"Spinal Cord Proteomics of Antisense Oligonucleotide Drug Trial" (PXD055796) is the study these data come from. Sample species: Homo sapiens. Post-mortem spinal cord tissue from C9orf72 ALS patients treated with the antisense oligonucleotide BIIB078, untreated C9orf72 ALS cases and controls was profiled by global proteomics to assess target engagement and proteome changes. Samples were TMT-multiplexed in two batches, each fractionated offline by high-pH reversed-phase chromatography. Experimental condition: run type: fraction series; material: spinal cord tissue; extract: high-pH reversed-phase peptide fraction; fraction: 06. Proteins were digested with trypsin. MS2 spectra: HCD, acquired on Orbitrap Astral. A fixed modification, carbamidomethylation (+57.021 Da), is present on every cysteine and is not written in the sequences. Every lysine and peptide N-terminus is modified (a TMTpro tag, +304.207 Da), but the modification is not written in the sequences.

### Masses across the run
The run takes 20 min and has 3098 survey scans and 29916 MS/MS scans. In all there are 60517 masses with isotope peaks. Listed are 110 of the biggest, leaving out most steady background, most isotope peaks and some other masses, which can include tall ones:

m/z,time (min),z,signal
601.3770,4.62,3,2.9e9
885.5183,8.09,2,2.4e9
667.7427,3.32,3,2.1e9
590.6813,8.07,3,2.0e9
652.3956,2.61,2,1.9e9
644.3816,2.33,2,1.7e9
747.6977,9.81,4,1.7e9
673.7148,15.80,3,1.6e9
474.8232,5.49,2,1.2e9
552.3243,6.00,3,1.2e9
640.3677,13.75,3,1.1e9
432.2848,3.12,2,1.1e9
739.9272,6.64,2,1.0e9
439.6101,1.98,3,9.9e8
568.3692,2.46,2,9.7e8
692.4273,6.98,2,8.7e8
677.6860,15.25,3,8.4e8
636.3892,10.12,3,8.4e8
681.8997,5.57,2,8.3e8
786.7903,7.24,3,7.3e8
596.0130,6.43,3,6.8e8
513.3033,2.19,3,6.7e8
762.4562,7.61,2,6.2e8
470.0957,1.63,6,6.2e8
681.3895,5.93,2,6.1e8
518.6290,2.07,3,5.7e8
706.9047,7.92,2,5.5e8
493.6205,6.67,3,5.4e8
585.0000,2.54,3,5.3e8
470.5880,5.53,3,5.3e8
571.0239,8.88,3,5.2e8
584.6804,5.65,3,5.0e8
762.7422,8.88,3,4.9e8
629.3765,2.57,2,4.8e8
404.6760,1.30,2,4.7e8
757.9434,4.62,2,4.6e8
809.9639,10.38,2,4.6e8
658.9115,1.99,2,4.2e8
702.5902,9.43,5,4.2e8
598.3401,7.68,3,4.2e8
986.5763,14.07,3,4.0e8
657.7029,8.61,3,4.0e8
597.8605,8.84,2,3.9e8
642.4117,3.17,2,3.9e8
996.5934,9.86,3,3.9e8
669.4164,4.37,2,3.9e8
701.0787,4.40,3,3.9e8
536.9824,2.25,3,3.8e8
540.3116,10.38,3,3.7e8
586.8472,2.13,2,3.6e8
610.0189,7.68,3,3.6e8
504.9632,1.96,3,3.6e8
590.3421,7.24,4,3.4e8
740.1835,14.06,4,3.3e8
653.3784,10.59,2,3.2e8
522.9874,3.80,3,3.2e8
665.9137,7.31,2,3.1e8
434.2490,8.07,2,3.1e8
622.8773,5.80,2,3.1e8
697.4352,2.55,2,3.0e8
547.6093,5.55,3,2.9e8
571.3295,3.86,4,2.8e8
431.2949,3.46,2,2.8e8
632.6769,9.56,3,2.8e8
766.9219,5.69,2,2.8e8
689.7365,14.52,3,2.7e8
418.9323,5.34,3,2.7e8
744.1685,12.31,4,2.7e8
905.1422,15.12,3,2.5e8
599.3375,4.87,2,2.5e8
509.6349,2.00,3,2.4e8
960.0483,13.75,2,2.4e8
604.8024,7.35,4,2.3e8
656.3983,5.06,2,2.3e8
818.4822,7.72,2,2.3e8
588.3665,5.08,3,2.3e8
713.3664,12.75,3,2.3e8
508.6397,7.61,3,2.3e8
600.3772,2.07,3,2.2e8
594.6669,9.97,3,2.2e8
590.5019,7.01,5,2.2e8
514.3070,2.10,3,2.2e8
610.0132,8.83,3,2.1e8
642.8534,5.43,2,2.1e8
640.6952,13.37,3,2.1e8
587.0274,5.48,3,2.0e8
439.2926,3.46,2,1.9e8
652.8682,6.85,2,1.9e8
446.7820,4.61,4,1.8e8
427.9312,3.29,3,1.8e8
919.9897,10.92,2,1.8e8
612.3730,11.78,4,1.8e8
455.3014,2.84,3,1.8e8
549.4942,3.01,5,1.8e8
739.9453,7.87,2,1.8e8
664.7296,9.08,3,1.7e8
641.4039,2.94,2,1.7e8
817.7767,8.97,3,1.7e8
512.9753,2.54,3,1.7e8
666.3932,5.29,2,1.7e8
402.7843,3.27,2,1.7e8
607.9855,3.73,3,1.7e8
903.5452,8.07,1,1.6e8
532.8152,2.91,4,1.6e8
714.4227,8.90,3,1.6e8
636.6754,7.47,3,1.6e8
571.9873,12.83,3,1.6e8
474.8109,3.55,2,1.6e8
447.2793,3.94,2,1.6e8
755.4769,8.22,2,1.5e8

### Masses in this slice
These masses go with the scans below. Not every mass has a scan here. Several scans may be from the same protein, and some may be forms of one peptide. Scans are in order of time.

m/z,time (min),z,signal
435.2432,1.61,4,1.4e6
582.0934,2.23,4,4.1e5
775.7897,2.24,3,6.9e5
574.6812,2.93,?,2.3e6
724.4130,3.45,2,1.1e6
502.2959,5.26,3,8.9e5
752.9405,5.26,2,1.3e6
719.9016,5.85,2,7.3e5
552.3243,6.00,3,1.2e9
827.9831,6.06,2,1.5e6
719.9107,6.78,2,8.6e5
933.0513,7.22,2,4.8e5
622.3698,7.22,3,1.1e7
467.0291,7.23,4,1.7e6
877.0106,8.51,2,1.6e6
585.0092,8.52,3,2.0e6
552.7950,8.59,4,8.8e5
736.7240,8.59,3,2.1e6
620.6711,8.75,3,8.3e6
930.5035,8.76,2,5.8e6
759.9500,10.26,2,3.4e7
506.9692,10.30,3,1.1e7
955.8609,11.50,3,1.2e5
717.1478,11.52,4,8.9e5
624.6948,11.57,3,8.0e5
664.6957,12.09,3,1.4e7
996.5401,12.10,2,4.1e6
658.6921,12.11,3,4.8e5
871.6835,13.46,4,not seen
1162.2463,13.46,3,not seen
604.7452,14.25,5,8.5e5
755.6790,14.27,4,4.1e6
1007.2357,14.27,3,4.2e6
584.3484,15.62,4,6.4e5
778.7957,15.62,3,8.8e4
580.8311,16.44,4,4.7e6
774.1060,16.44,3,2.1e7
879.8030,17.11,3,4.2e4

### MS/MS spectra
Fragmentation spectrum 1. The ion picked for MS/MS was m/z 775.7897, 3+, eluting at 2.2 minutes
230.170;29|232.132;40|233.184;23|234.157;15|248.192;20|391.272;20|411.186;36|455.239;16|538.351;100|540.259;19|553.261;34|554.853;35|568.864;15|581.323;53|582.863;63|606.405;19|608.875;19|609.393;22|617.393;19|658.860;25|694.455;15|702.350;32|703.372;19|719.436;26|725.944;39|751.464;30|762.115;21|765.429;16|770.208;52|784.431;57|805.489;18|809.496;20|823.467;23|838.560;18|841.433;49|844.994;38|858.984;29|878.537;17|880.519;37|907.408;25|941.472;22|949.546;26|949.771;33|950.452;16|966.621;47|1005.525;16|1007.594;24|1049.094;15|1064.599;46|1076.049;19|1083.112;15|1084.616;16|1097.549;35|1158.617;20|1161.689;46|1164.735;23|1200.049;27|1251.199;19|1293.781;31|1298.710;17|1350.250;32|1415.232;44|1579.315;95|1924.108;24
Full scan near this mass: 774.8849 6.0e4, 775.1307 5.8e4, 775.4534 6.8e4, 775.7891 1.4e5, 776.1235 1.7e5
Identified fragments:
internal PPSE	411.186
y2	538.351
internal PPSEAA	553.261
y9 2+	581.323
b5 2+	582.863
y3	609.393
y5	751.464
b10 2+	823.467
b2	838.560
b11 2+	858.984
y6	880.519
y7-H2O	949.546
b3	966.621
y8	1064.599
b5	1164.735
Ranked matches:
1) TKQPTPPSEAAASK, high, 99%
Source protein: Kinectin (KTN1, Q86UP2)

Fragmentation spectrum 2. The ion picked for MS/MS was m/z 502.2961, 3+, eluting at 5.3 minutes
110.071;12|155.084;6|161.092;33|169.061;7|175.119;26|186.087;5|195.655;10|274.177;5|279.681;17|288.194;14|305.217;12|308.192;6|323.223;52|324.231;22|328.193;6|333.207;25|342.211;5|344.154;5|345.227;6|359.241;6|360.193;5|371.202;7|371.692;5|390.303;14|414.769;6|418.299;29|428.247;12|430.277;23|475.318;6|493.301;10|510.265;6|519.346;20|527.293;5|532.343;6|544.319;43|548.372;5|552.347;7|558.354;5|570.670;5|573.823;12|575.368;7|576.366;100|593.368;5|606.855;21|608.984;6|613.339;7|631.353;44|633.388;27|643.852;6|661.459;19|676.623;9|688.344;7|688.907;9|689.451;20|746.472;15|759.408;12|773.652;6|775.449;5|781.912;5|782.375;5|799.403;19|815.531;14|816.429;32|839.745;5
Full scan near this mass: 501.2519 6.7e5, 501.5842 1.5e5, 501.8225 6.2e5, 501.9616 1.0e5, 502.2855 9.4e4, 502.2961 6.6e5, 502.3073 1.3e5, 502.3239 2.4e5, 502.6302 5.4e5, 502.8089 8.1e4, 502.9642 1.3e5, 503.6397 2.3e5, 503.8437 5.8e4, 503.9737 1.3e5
Identified fragments:
y1	175.119
internal GQ	186.087
y3-NH3	342.211
internal SNAA	344.154
y3	359.241
y7-H2O 2+	371.202
y7-NH3 2+	371.692
a1	390.303
b1	418.299
y4	430.277
b2	519.346
y5-NH3	527.293
y5	544.319
a3	548.372
b3-H2O	558.354
b3	576.366
y6-H2O	613.339
y6	631.353
a4	661.459
b4	689.451
b5	746.472
y7	759.408
y8-NH3	799.403
y8	816.429
Ranked matches:
1) LTGLGQSNAALR, high, 99%
Source protein: Golgin subfamily A member 3 (GOLGA3, Q08378)

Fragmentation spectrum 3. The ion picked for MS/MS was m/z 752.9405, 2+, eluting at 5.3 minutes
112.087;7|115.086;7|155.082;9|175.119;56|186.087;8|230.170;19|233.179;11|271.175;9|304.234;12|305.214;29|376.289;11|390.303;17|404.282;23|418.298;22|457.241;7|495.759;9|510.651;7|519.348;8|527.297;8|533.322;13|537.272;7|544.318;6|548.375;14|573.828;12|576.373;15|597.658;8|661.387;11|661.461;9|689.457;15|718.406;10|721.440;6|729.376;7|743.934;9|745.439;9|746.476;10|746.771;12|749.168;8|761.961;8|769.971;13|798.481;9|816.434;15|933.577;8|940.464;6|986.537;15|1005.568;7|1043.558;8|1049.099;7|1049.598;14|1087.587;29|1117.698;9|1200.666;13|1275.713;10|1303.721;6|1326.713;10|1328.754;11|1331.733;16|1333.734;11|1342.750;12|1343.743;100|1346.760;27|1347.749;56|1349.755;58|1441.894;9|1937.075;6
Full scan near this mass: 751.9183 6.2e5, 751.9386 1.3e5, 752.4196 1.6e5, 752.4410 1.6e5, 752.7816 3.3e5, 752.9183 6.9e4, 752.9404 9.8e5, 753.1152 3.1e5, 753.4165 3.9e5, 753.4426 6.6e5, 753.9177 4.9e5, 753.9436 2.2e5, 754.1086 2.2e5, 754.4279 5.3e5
The same neutral mass as scan 2, in a different charge state and at about the same time. The peaks in common include scan 2's b1, b2, b3, b4, b5, y1, y5 and y8.
Identified fragments:
R-NH3 immonium	112.087
y1	175.119
y2-NH3	271.175
whole tag	305.214
a1	390.303
b1	418.298
b2	519.348
y5-NH3	527.297
y5	544.318
a3	548.375
b3	576.373
a4	661.461
b4	689.457
parent-H2O 2+	743.934
b5	746.476
y8	816.434
y10	986.537
y11	1087.587
b10-NH3	1200.666
Ranked matches:
1) LTGLGQSNAALR, high, 99%
Source protein: Golgin subfamily A member 3 (GOLGA3, Q08378)

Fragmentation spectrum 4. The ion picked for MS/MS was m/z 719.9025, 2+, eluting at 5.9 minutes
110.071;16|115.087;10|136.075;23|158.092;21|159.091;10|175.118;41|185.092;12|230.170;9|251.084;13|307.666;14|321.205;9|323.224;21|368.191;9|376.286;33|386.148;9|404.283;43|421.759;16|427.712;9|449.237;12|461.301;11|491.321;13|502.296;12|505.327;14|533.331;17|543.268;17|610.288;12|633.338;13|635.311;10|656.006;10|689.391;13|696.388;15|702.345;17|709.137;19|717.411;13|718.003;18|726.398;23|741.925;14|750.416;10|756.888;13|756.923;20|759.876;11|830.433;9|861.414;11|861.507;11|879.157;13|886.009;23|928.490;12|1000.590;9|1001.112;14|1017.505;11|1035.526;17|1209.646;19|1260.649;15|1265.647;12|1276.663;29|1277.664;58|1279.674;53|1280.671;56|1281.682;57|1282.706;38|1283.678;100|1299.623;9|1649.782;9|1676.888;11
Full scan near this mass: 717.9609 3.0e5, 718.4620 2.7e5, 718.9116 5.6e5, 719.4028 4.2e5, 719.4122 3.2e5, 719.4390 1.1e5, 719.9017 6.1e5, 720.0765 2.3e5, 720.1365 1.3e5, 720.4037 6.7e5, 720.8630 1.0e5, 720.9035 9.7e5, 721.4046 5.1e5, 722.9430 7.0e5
Identified fragments:
y1-NH3	158.092
y1	175.118
a1	376.286
b1	404.283
b2	491.321
b3-H2O	633.338
y6	689.391
b4	750.416
y9-H2O	1017.505
y9	1035.526
Ranked matches:
1) VSCVLSSNLR, fairly high, 90%
Source protein: Anaphase-promoting complex subunit 4 (ANAPC4, Q9UJX5)

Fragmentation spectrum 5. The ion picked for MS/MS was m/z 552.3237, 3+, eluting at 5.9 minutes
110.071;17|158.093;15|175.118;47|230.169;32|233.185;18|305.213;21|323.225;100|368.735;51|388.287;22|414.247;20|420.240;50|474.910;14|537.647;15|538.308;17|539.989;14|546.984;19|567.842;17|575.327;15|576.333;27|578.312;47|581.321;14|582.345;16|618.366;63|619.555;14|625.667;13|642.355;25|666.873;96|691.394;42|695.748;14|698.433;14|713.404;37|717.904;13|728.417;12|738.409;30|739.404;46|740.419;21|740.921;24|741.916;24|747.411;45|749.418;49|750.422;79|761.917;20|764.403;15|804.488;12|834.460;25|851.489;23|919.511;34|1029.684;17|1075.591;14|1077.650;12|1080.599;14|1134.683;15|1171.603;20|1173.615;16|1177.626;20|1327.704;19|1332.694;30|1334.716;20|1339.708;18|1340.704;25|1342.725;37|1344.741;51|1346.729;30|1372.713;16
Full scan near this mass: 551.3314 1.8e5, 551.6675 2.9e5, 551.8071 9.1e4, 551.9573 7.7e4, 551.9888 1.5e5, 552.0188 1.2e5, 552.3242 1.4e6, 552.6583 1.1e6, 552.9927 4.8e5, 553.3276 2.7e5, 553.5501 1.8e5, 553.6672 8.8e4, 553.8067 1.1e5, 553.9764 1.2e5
Identified fragments:
y1-NH3	158.093
y1	175.118
whole tag	305.213
y3 2+	368.735
b1	420.240
y8 2+	618.366
b4	691.394
b8 2+	740.921
b5	804.488
y4-NH3	834.460
y4	851.489
b6	919.511
Ranked matches:
1) DSLALDKER, medium, 80%
2) DSALLDKER, very low, 15%
Source protein: Zinc finger CCCH domain-containing protein 13 (ZC3H13, Q5T200), if the peptide is right

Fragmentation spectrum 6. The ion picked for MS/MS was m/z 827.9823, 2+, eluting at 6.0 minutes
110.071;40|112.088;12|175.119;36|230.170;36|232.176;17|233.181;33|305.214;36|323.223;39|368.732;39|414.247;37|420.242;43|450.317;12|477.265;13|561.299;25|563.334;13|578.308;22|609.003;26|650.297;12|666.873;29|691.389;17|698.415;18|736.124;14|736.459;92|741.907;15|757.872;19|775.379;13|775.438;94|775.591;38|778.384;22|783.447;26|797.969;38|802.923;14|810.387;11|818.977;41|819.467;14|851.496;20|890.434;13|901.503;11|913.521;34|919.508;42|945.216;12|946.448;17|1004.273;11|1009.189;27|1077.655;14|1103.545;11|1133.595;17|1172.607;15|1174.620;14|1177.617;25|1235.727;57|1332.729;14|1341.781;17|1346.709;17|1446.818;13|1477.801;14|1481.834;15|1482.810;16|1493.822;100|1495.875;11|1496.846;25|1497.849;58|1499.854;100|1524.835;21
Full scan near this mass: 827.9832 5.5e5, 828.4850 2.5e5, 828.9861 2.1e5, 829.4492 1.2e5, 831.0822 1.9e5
Identified fragments:
R-NH3 immonium	112.088
y1	175.119
whole tag	305.214
b1	420.242
b4	691.389
y3	736.459
parent-H2O 2+	818.977
parent-NH3 2+	819.467
y4	851.496
b6-H2O	901.503
b6	919.508
y8	1235.727
Ranked matches:
1) DSLALDKER, fairly high, 90%
2) DSALLDKER, very low, 5%
Source protein: Zinc finger CCCH domain-containing protein 13 (ZC3H13, Q5T200)

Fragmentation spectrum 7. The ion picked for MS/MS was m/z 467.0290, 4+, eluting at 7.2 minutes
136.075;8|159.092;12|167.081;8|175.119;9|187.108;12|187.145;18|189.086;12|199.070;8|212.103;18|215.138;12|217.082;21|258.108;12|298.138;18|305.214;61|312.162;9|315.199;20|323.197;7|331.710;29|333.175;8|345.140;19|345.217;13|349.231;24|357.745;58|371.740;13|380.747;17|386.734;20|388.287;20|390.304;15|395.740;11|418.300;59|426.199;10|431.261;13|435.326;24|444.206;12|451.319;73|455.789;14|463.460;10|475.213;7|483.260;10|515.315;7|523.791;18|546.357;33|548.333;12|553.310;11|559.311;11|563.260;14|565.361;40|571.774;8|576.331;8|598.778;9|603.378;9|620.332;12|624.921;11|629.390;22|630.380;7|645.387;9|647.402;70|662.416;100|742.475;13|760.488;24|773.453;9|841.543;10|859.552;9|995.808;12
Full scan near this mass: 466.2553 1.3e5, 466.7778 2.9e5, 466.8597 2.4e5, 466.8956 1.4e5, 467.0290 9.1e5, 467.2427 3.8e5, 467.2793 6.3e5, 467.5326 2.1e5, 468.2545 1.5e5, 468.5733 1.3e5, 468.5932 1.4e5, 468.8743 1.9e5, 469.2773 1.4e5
Identified fragments:
internal VS	187.108
internal TL-CO	187.145
internal SE-CO	189.086
internal SE-H2O	199.070
internal PN	212.103
internal TL	215.138
internal SE	217.082
internal EQ	258.108
whole tag	305.214
y3-NH3 2+	323.197
y3 2+	331.710
internal SEQ	345.140
a1	390.304
y4 2+	395.740
b1	418.300
internal VSEQ	444.206
y1	451.319
b2	546.357
y2-NH3	548.333
y7 2+	553.310
y2	565.361
b3-H2O	629.390
b3-NH3	630.380
y3-NH3	645.387
b3	647.402
y3	662.416
b4-H2O	742.475
b4	760.488
y4-NH3	773.453
b5-H2O	841.543
b5	859.552
Ranked matches:
1) LQTLVSEQPNK, high, 99%
Source protein: Kinectin (KTN1, Q86UP2)

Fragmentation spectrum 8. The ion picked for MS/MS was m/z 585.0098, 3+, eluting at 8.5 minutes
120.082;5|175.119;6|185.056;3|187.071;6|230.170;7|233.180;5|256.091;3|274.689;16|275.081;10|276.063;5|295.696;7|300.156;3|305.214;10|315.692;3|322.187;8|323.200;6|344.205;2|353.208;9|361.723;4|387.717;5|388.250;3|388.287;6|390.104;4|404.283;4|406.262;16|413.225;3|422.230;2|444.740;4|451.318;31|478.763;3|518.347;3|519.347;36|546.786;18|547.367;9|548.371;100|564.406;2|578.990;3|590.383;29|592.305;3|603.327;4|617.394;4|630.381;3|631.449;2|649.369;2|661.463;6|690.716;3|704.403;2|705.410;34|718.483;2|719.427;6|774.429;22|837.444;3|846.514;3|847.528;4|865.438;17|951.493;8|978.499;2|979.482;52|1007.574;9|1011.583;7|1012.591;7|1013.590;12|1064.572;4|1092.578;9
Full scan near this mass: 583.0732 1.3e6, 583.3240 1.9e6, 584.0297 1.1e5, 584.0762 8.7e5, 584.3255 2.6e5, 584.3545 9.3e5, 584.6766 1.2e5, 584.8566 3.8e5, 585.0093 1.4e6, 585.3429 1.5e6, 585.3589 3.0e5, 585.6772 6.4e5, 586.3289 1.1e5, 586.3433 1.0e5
Identified fragments:
internal AD	187.071
y2 2+	274.689
internal CN	275.081
internal DC	276.063
internal LAD	300.156
whole tag	305.214
internal DCN	390.104
b1	406.262
y1	451.318
b2	519.347
y2	548.371
b3	590.383
y3	661.463
b4	705.410
a5	837.444
b5	865.438
a6	951.493
b6	979.482
a7	1064.572
b7	1092.578
Ranked matches:
1) TLADCNLLPK, high, 99%
Source protein: Chloride intracellular channel protein 1 (CLIC1, O00299) (or a close relative)

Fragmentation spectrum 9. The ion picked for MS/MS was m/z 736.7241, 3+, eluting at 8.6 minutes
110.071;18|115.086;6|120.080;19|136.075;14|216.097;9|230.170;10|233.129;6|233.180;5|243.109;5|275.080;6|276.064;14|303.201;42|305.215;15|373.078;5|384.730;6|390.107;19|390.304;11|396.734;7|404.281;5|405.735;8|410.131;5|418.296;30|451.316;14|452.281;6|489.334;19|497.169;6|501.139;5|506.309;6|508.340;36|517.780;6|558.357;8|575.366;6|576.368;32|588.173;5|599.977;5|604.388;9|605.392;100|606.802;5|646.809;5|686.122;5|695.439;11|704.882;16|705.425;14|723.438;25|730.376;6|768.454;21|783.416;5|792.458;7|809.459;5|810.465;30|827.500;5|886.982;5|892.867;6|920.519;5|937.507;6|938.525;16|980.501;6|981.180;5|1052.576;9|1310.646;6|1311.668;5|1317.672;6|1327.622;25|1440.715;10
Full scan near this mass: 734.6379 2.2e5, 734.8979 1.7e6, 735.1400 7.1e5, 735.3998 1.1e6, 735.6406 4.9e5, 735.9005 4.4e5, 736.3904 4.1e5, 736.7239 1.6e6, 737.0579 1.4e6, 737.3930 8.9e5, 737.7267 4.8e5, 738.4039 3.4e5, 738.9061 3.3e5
Identified fragments:
F immonium	120.080
Y immonium	136.075
internal SQ	216.097
internal QN	243.109
internal NC	275.080
internal CD	276.064
y3 2+	303.201
whole tag	305.215
y4 2+	384.730
internal NCD	390.107
a1	390.304
b1	418.296
y1	451.316
b2	489.334
y2	508.340
b3-H2O	558.357
b3	576.368
y3	605.392
a4	695.439
b4-H2O	705.425
b4	723.438
y4	768.454
b5-H2O	792.458
b5	810.465
b6-H2O	920.519
b6	938.525
b7	1052.576
b9	1327.622
b10	1440.715
Ranked matches:
1) IASFSQNCDIYPGK, high, 99%
Source protein: Kininogen-1 (KNG1, P01042)

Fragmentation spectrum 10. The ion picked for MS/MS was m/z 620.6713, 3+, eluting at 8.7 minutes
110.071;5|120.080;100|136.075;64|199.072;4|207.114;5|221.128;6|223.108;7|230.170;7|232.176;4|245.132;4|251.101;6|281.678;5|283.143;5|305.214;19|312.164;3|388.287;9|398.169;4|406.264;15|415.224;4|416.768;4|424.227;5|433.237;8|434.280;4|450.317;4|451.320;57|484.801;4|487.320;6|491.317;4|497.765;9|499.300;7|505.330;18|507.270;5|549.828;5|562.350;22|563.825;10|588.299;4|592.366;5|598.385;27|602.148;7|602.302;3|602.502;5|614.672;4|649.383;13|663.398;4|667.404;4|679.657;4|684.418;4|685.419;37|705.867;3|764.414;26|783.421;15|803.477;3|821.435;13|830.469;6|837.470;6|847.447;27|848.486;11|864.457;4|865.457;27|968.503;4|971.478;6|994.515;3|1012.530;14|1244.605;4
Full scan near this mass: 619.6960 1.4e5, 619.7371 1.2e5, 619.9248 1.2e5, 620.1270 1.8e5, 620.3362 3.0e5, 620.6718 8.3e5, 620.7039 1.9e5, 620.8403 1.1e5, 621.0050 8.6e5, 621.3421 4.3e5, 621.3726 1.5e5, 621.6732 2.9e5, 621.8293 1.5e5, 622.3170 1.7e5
Identified fragments:
F immonium	120.080
Y immonium	136.075
internal YS-CO	223.108
internal YS	251.101
whole tag	305.214
internal FYS	398.169
b1	406.264
y1	451.320
b2-H2O	487.320
b2	505.330
b3	562.350
y2	598.385
parent-H2O 3+	614.672
b4	649.383
y3-H2O	667.404
y3	685.419
b5	764.414
y4-H2O	830.469
b6-H2O	847.447
y4	848.486
b6	865.457
b7-H2O	994.515
b7	1012.530
b9-H2O	1244.605
Ranked matches:
1) TVGSDTFYSFK, high, 99%
Source protein: Kininogen-1 (KNG1, P01042)

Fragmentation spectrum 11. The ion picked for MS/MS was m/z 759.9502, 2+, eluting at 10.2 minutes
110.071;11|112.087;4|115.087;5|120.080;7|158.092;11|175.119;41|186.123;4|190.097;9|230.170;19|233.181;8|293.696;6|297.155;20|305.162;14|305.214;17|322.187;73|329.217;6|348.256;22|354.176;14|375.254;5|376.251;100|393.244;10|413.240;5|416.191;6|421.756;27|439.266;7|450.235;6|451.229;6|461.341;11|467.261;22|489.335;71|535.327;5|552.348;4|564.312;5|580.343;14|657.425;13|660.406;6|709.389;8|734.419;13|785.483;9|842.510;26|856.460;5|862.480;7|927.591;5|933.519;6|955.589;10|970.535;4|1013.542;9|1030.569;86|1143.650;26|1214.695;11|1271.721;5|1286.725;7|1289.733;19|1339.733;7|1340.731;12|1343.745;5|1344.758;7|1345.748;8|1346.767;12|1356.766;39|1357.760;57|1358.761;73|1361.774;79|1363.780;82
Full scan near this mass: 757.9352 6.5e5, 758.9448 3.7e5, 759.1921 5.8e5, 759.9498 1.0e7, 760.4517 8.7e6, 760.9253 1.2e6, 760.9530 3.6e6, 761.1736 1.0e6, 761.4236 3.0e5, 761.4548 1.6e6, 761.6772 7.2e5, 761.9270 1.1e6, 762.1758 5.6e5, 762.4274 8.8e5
Identified fragments:
R-NH3 immonium	112.087
F immonium	120.080
y1-NH3	158.092
y1	175.119
internal PAQ	297.155
y2-NH3	305.162
whole tag	305.214
y2	322.187
a1	348.256
internal PAQG	354.176
b1	376.251
internal GLIE	413.240
y3	451.229
a2	461.341
y8 2+	467.261
b2	489.335
y4	564.312
internal PAQGLI	580.343
b4	657.425
y6	734.419
b5	785.483
b6	842.510
y7	862.480
a7	927.591
y8	933.519
b7	955.589
y9-NH3	1013.542
y9	1030.569
y10	1143.650
Ranked matches:
1) ALPAQGLIEFR, high, 99%
Source protein: Transcriptional activator protein Pur-alpha (PURA, Q00577) (or a close relative)

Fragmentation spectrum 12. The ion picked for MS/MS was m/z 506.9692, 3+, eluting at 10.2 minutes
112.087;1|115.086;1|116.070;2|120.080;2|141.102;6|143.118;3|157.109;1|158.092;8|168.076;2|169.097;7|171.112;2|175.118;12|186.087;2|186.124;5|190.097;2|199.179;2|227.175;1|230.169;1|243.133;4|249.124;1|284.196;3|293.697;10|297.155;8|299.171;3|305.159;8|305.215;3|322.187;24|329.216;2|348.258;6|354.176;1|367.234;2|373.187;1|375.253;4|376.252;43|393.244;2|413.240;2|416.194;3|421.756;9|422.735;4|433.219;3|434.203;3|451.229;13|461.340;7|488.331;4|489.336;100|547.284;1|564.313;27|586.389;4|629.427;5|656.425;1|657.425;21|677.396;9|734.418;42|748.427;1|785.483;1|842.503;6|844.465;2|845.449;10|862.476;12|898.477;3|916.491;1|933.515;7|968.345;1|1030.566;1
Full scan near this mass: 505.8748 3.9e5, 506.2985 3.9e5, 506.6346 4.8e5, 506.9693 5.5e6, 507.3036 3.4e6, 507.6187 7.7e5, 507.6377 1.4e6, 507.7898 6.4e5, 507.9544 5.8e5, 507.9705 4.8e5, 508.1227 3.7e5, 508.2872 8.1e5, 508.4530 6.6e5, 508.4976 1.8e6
Same neutral mass as scan 11, at another charge and at about the same time. The peaks in common include that scan's y1, y2, y3, y4, y6, y7, y8 and y9.
Identified fragments:
R-NH3 immonium	112.087
F immonium	120.080
internal PA-CO	141.102
internal GL-CO	143.118
y1-H2O	157.109
y1-NH3	158.092
internal PA	169.097
internal GL	171.112
y1	175.118
internal QG	186.087
internal LI-CO	199.179
internal LI	227.175
internal IE	243.133
internal GLI	284.196
internal PAQ	297.155
internal QGL	299.171
y2-NH3	305.159
whole tag	305.215
y2	322.187
a1	348.258
internal PAQG	354.176
b1	376.252
internal GLIE	413.240
y7-H2O 2+	422.735
y3-H2O	433.219
y3-NH3	434.203
y3	451.229
a2	461.340
b2	489.336
y4-NH3	547.284
y4	564.313
b3	586.389
a4	629.427
b4	657.425
y5	677.396
y6	734.418
b5	785.483
b6	842.503
y7-H2O	844.465
y7-NH3	845.449
y7	862.476
y8-NH3	916.491
y8	933.515
y9	1030.566
Ranked matches:
1) ALPAQGLIEFR, high, 99%
Source protein: Transcriptional activator protein Pur-alpha (PURA, Q00577) (or a close relative)

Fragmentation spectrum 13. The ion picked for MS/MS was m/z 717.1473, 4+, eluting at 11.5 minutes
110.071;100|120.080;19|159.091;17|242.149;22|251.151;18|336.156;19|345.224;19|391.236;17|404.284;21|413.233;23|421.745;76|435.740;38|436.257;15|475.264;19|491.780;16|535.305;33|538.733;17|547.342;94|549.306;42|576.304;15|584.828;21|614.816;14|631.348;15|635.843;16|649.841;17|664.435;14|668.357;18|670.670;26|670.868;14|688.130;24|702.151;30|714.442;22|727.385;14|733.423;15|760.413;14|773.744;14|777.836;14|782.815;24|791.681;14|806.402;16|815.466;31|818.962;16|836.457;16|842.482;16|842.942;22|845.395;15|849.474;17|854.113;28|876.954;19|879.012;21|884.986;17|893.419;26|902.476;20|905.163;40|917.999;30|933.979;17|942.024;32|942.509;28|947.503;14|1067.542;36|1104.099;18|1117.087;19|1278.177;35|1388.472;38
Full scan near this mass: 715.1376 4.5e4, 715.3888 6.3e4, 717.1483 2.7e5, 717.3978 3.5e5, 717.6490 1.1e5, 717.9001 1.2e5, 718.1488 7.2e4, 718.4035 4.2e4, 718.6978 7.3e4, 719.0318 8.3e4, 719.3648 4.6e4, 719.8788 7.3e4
Identified fragments:
H immonium	110.071
F immonium	120.080
W immonium	159.091
internal FST	336.156
y3	345.224
b4 2+	435.740
b2	547.342
b6 2+	549.306
b7-NH3 2+	576.304
b7 2+	584.828
b8-NH3 2+	649.841
b13 3+	727.385
b3	733.423
b14 3+	760.413
y17 3+	773.744
y7	815.466
y12 2+	849.474
y13 2+	884.986
y14 2+	942.024
Ranked matches:
1) IEWHLNAFSTKDEVIEAVR, high, 99%
Source protein: Collagen alpha-1(XIV) chain (COL14A1, Q05707)

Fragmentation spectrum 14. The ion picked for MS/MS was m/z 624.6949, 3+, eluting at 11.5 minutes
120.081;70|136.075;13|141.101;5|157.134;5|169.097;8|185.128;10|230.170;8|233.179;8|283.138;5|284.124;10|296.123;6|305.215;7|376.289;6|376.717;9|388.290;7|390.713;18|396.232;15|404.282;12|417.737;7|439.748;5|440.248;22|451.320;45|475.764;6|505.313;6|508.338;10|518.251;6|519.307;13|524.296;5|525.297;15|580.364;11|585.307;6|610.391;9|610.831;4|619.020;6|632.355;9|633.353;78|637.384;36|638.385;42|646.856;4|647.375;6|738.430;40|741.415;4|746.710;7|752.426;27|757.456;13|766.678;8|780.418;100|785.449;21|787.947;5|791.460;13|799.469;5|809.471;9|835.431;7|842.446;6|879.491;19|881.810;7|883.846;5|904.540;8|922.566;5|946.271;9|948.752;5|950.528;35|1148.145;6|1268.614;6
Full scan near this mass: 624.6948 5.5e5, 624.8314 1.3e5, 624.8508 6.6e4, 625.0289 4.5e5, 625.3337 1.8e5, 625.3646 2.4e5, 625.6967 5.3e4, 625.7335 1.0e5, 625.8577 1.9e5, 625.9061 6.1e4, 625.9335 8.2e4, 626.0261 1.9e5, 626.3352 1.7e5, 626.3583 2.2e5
Identified fragments:
F immonium	120.081
internal AL-CO	157.134
internal AL	185.128
whole tag	305.215
a1	376.289
y5-H2O 2+	396.232
b1	404.282
y1	451.320
b2	519.307
y2	580.364
parent-NH3 3+	619.020
b3	633.353
y3	637.384
y4	738.430
a4	752.426
b4	780.418
y5-H2O	791.460
y5	809.471
b5	879.491
y6-H2O	904.540
b6	950.528
Ranked matches:
1) VDNFVALATGEK, high, 99%
Source protein: Peptidyl-prolyl cis-trans isomerase B (PPIB, P23284)

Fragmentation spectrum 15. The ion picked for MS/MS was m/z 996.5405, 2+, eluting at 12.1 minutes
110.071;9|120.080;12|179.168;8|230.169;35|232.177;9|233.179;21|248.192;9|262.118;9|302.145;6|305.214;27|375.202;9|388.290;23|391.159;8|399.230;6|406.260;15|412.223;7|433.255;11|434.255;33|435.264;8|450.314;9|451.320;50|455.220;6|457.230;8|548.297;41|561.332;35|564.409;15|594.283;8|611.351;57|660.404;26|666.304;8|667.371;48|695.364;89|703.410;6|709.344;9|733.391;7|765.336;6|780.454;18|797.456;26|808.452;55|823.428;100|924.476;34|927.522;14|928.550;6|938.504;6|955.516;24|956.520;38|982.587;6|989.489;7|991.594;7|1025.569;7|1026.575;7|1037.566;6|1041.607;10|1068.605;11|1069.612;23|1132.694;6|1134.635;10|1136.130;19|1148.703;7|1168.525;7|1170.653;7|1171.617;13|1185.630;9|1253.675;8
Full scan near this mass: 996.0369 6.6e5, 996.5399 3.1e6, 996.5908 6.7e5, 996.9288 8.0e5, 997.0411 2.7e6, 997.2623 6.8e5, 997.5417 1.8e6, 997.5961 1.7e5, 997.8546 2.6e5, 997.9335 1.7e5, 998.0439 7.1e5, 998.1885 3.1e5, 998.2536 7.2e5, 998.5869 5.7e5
Identified fragments:
F immonium	120.080
internal NF	262.118
whole tag	305.214
internal NFL	375.202
a1	406.260
b1	434.255
y1	451.320
b2	548.297
y2	611.351
a3	667.371
b3	695.364
y3-NH3	709.344
a4	780.454
b4	808.452
y4	823.428
y5	924.476
a5	927.522
b5-NH3	938.504
b5	955.516
y6	1037.566
b6	1068.605
Ranked matches:
1) ENFLFLTPDCK, high, 99%
Source protein: Kininogen-1 (KNG1, P01042)
Further peaks fit a co-eluting peptide: QQVHVELDVAKPDLTAALK, charge 3, m/z 996.59; its peaks: b2 561.332, b3 660.404, b4 797.456, b6 1025.569, y8 1132.694, b8 1253.675

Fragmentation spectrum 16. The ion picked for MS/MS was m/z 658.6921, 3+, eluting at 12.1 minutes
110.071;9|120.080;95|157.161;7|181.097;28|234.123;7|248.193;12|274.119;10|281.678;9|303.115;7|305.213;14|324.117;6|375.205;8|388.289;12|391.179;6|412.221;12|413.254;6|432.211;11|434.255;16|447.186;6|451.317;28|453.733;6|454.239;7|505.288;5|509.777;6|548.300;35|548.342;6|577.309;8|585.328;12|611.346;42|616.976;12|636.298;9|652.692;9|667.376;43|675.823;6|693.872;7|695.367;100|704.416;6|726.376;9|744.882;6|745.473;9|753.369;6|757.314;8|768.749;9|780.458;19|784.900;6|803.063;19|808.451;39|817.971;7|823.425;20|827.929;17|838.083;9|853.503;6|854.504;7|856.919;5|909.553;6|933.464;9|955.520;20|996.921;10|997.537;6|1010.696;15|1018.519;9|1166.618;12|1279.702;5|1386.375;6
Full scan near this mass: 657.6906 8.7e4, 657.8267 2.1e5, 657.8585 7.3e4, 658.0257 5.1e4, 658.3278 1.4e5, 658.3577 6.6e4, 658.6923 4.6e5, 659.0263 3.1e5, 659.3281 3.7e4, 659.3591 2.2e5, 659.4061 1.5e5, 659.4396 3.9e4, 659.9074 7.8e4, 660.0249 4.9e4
Against scan 15, the neutral mass is about 18.01 Da lighter. The peaks in common include scan 15's b1, b2, b3, b4, b5, y1, y2 and y4.
Identified fragments:
F immonium	120.080
internal T[Dehydrated]P	181.097
whole tag	305.213
internal NFL	375.205
y4 2+	412.221
b1	434.255
y1	451.317
y5 2+	453.733
y5 2+ isotope	454.239
b2	548.300
y2	611.346
parent-H2O 3+	652.692
a3	667.376
b3	695.367
y3	726.376
a4	780.458
b4	808.451
y4	823.425
b5	955.520
y7	1166.618
y8	1279.702
Ranked matches:
1) ENFLFLT[Dehydrated]PDCK, fairly high, 90%
Source protein: Kininogen-1 (KNG1, P01042)

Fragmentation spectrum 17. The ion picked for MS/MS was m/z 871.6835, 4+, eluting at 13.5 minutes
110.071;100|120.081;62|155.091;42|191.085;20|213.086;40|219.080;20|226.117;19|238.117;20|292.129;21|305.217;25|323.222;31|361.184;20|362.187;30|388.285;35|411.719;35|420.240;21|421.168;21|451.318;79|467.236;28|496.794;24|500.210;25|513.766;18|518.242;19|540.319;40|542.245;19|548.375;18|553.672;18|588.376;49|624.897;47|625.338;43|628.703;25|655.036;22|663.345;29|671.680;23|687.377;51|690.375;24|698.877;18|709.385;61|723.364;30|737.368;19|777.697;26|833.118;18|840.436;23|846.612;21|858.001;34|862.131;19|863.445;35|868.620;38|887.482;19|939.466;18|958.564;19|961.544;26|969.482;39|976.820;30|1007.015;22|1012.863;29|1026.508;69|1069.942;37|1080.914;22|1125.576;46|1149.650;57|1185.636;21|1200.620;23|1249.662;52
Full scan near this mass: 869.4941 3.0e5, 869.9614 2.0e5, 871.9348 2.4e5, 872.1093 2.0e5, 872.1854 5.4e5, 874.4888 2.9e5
Identified fragments:
H immonium	110.071
F immonium	120.081
internal FNV	361.184
b1	420.240
y1	451.318
y5 2+	496.794
y2	588.376
y7 2+	625.338
y8 2+	698.877
b4-H2O	723.364
b5	840.436
b6	969.482
b7	1026.508
b8	1125.576
y7	1249.662
Ranked matches:
1) DFSSVEGVSMEPGTFNVFPCYQLHK, fairly high, 90%
Source protein: Collagen alpha-1(XIV) chain (COL14A1, Q05707)

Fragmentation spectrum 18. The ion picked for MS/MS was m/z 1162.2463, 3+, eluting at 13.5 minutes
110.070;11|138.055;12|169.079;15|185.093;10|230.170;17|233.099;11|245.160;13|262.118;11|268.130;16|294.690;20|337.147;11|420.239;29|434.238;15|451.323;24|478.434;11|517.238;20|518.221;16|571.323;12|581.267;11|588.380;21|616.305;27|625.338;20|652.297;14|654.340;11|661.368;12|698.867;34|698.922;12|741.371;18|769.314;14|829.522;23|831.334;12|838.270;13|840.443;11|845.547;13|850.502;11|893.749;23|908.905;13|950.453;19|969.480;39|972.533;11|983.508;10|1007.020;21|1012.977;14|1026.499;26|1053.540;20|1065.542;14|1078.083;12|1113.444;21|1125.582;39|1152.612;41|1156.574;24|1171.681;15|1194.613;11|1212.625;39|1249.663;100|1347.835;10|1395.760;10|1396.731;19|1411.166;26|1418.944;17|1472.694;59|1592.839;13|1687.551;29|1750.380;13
Identified fragments:
H immonium	110.070
internal FN	262.118
y2 2+	294.690
b1	420.239
y1	451.323
internal PGTFN	517.238
y2	588.380
internal PGTFNV	616.305
y7 2+	625.338
b3	654.340
y8 2+	698.867
b4	741.371
y4	829.522
b5	840.443
b6	969.480
b7	1026.499
b8	1125.582
y6	1152.612
b9-H2O	1194.613
b9	1212.625
y7	1249.663
y8	1396.731
b11	1472.694
y10-NH3	1592.839
Ranked matches:
1) DFSSVEGVSMEPGTFNVFPCYQLHK via the M+1 peak, fairly high, 95%
Source protein: Collagen alpha-1(XIV) chain (COL14A1, Q05707)

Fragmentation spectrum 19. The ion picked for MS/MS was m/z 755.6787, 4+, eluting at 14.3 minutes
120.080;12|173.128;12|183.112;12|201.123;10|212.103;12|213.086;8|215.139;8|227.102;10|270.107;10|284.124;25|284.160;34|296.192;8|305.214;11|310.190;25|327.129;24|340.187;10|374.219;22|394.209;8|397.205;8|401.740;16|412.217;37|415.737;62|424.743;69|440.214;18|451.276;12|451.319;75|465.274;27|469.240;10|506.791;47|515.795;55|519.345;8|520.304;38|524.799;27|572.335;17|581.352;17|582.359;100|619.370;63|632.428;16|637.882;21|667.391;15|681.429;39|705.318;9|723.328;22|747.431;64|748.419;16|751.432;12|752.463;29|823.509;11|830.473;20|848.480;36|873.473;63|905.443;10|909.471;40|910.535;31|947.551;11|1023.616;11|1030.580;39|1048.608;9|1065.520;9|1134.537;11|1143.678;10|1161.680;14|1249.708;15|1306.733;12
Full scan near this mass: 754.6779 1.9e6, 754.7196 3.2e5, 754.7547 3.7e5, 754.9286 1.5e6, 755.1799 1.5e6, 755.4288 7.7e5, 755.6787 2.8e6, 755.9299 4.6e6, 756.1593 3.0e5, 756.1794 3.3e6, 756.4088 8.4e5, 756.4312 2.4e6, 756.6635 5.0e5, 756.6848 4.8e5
Identified fragments:
internal TV-CO	173.128
internal TV-H2O	183.112
internal TV	201.123
internal TL	215.139
internal PE	227.102
internal PGD	270.107
internal GPE	284.124
whole tag	305.214
internal PGDG	327.129
internal PEI	340.187
internal IGPE	397.205
internal PGDGI	440.214
y1	451.319
b3	520.304
y2	582.359
b4	619.370
y3	681.429
b5	747.431
y4	752.463
y5	823.509
b6-H2O	830.473
b6	848.480
y15 2+	873.473
y6	910.535
b7	947.551
y7	1023.616
b8-H2O	1030.580
b9-H2O	1143.678
b9	1161.680
y9	1249.708
y10	1306.733
Ranked matches:
1) TGGVQTVTLIPGDGIGPEISAAVMK, high, 99%
Source protein: Isocitrate dehydrogenase [NAD] subunit alpha, mitochondrial (IDH3A, P50213)

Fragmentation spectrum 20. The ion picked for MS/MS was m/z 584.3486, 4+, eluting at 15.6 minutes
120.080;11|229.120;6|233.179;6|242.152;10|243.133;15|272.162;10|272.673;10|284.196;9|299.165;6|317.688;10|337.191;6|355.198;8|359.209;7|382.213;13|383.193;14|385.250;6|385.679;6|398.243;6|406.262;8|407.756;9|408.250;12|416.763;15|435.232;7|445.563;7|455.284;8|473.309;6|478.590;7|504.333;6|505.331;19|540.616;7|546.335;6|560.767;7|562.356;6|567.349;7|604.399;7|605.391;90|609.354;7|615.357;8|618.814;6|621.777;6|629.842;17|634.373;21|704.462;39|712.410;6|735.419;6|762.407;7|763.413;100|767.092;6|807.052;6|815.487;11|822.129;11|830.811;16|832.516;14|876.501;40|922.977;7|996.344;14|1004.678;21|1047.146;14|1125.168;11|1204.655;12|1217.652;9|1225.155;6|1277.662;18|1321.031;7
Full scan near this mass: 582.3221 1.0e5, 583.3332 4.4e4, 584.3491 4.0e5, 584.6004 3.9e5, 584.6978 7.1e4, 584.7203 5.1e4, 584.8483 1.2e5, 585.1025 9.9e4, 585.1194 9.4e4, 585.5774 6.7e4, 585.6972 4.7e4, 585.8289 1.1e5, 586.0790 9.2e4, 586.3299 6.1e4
Identified fragments:
internal VE	229.120
internal IQ	242.152
internal EL	243.133
internal TGL	272.162
internal GLI	284.196
b1	406.262
y5-H2O 2+	407.756
y5-NH3 2+	408.250
y5 2+	416.763
y6 2+	473.309
b2	505.331
y3	605.391
b3	634.373
y4	704.462
a4	735.419
b4	763.413
y5-NH3	815.487
y5	832.516
b5	876.501
Ranked matches:
1) TVEELLETGLIQVAT[Dehydrated]K, fairly high, 90%
Source protein: Kinectin (KTN1, Q86UP2)

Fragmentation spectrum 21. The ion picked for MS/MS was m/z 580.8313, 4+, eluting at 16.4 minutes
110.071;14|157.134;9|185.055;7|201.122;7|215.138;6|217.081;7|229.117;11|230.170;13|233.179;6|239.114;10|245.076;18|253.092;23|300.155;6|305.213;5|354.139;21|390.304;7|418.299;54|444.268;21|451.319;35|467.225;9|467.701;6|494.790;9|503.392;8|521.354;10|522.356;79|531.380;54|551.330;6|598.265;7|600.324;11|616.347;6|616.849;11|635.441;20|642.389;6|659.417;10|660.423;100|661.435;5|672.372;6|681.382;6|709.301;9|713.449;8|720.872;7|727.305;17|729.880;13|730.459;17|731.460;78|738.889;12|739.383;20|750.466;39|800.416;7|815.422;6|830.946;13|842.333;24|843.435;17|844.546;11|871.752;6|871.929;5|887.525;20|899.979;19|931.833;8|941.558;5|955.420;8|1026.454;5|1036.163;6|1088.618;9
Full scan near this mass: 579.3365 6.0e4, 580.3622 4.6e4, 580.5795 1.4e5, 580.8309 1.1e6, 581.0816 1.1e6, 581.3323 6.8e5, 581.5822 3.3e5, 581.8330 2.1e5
Identified fragments:
H immonium	110.071
internal LD-CO	201.122
internal LT	215.138
internal DE-CO	217.081
internal LD	229.117
internal TH	239.114
internal DE	245.076
internal HD	253.092
internal ALD	300.155
whole tag	305.213
internal THD	354.139
a1	390.304
b1	418.299
y5 2+	444.268
y1	451.319
internal LTHD	467.225
y6 2+	494.790
a2	503.392
y2	522.356
b2	531.380
y7 2+	551.330
y8 2+	616.849
y3	635.441
b3	660.423
y9-H2O 2+	672.372
y9 2+	681.382
b4-H2O	713.449
y10-H2O 2+	729.880
b4	731.460
y10 2+	738.889
y4	750.466
y12 2+	830.946
b12 2+	843.435
b5	844.546
y5	887.525
b13 2+	899.979
b6-H2O	941.558
b7	1088.618
Ranked matches:
1) LLEALDEMLTHDIAK, high, 99%
Source protein: EH domain-containing protein 2 (EHD2, Q9NZN4)

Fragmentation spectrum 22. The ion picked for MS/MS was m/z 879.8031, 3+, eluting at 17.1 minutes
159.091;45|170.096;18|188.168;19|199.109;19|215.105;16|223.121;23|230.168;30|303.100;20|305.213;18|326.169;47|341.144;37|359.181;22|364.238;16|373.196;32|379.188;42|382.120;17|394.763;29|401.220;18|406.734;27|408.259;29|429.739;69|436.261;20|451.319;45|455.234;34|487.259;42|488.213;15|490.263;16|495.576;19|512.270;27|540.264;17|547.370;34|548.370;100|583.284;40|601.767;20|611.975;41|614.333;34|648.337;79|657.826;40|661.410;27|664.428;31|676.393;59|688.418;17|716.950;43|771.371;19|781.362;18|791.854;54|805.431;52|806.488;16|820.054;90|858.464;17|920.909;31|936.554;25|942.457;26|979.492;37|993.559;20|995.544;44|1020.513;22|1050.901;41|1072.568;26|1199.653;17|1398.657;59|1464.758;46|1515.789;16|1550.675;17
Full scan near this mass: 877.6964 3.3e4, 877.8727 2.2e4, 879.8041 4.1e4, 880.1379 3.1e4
Identified fragments:
W immonium	159.091
whole tag	305.213
a1	408.259
b1	436.261
y1	451.319
y2	548.370
b3	648.337
b5	858.464
y6	936.554
b7	1072.568
Ranked matches:
1) MPDPLDVIDVDWSGLMPK via the M+1 peak, fairly high, 90%
Source protein: Zinc finger CCCH domain-containing protein 13 (ZC3H13, Q5T200)

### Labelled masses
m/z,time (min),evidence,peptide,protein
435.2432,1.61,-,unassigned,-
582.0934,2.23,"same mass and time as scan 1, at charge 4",TKQPTPPSEAAASK,KTN1
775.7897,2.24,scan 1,TKQPTPPSEAAASK,KTN1
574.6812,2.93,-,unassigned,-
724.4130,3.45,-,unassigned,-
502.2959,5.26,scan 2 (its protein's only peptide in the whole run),LTGLGQSNAALR,GOLGA3 (rests on one peptide)
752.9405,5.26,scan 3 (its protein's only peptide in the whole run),LTGLGQSNAALR,GOLGA3 (rests on one peptide)
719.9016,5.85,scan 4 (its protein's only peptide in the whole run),VSCVLSSNLR,ANAPC4 (rests on one peptide)
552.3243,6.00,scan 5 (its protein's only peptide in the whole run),DSLALDKER (uncertain),"ZC3H13, if the peptide is right (rests on one peptide)"
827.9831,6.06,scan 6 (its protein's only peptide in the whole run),DSLALDKER,ZC3H13 (rests on one peptide)
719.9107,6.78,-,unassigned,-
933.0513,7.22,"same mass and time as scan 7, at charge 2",LQTLVSEQPNK,KTN1
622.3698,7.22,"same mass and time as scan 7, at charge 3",LQTLVSEQPNK,KTN1
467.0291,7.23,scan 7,LQTLVSEQPNK,KTN1
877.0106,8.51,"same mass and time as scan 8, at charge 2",TLADCNLLPK,CLIC1 (or a close relative)
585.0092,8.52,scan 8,TLADCNLLPK,CLIC1 (or a close relative)
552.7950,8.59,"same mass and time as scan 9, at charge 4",IASFSQNCDIYPGK,KNG1
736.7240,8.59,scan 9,IASFSQNCDIYPGK,KNG1
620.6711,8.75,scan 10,TVGSDTFYSFK,KNG1
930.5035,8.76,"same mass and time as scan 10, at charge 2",TVGSDTFYSFK,KNG1
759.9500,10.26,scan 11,ALPAQGLIEFR,PURA (or a close relative)
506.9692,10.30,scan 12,ALPAQGLIEFR,PURA (or a close relative)
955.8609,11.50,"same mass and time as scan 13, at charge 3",IEWHLNAFSTKDEVIEAVR,COL14A1
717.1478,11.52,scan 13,IEWHLNAFSTKDEVIEAVR,COL14A1
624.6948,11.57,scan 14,VDNFVALATGEK,PPIB
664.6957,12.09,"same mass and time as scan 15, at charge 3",ENFLFLTPDCK,KNG1
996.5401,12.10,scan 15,ENFLFLTPDCK,KNG1
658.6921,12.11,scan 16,ENFLFLT[Dehydrated]PDCK,KNG1
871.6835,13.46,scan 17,DFSSVEGVSMEPGTFNVFPCYQLHK,COL14A1
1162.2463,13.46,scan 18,DFSSVEGVSMEPGTFNVFPCYQLHK via the M+1 peak,COL14A1
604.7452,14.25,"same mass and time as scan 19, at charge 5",TGGVQTVTLIPGDGIGPEISAAVMK,IDH3A
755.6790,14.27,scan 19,TGGVQTVTLIPGDGIGPEISAAVMK,IDH3A
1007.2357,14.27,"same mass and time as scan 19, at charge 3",TGGVQTVTLIPGDGIGPEISAAVMK,IDH3A
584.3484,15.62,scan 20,TVEELLETGLIQVAT[Dehydrated]K,KTN1
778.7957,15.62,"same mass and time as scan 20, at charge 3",TVEELLETGLIQVAT[Dehydrated]K,KTN1
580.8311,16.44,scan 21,LLEALDEMLTHDIAK,EHD2
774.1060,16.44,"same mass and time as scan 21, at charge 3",LLEALDEMLTHDIAK,EHD2
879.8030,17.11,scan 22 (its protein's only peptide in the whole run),MPDPLDVIDVDWSGLMPK via the M+1 peak,ZC3H13 (rests on one peptide)

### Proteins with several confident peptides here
- Scans 1, 7 and 20: 3 peptides of Kinectin (KTN1, Q86UP2). These scans cover residues 149-162, 717-727 and 746-761 of its 1357 residues.
- Scans 6 and 22: 2 peptides of Zinc finger CCCH domain-containing protein 13 (ZC3H13, Q5T200). These scans cover residues 1408-1416 and 1489-1506 of its 1668 residues. Scan 5 may belong here too.
- Scans 9, 10, 15 and 16: 3 peptides of Kininogen-1 (KNG1, P01042). These scans cover residues 65-75, 209-219 and 241-254 of its 644 residues.
- Scans 13, 17 and 18: 2 peptides of Collagen alpha-1(XIV) chain (COL14A1, Q05707). These scans cover residues 208-226 and 1242-1266 of its 1796 residues.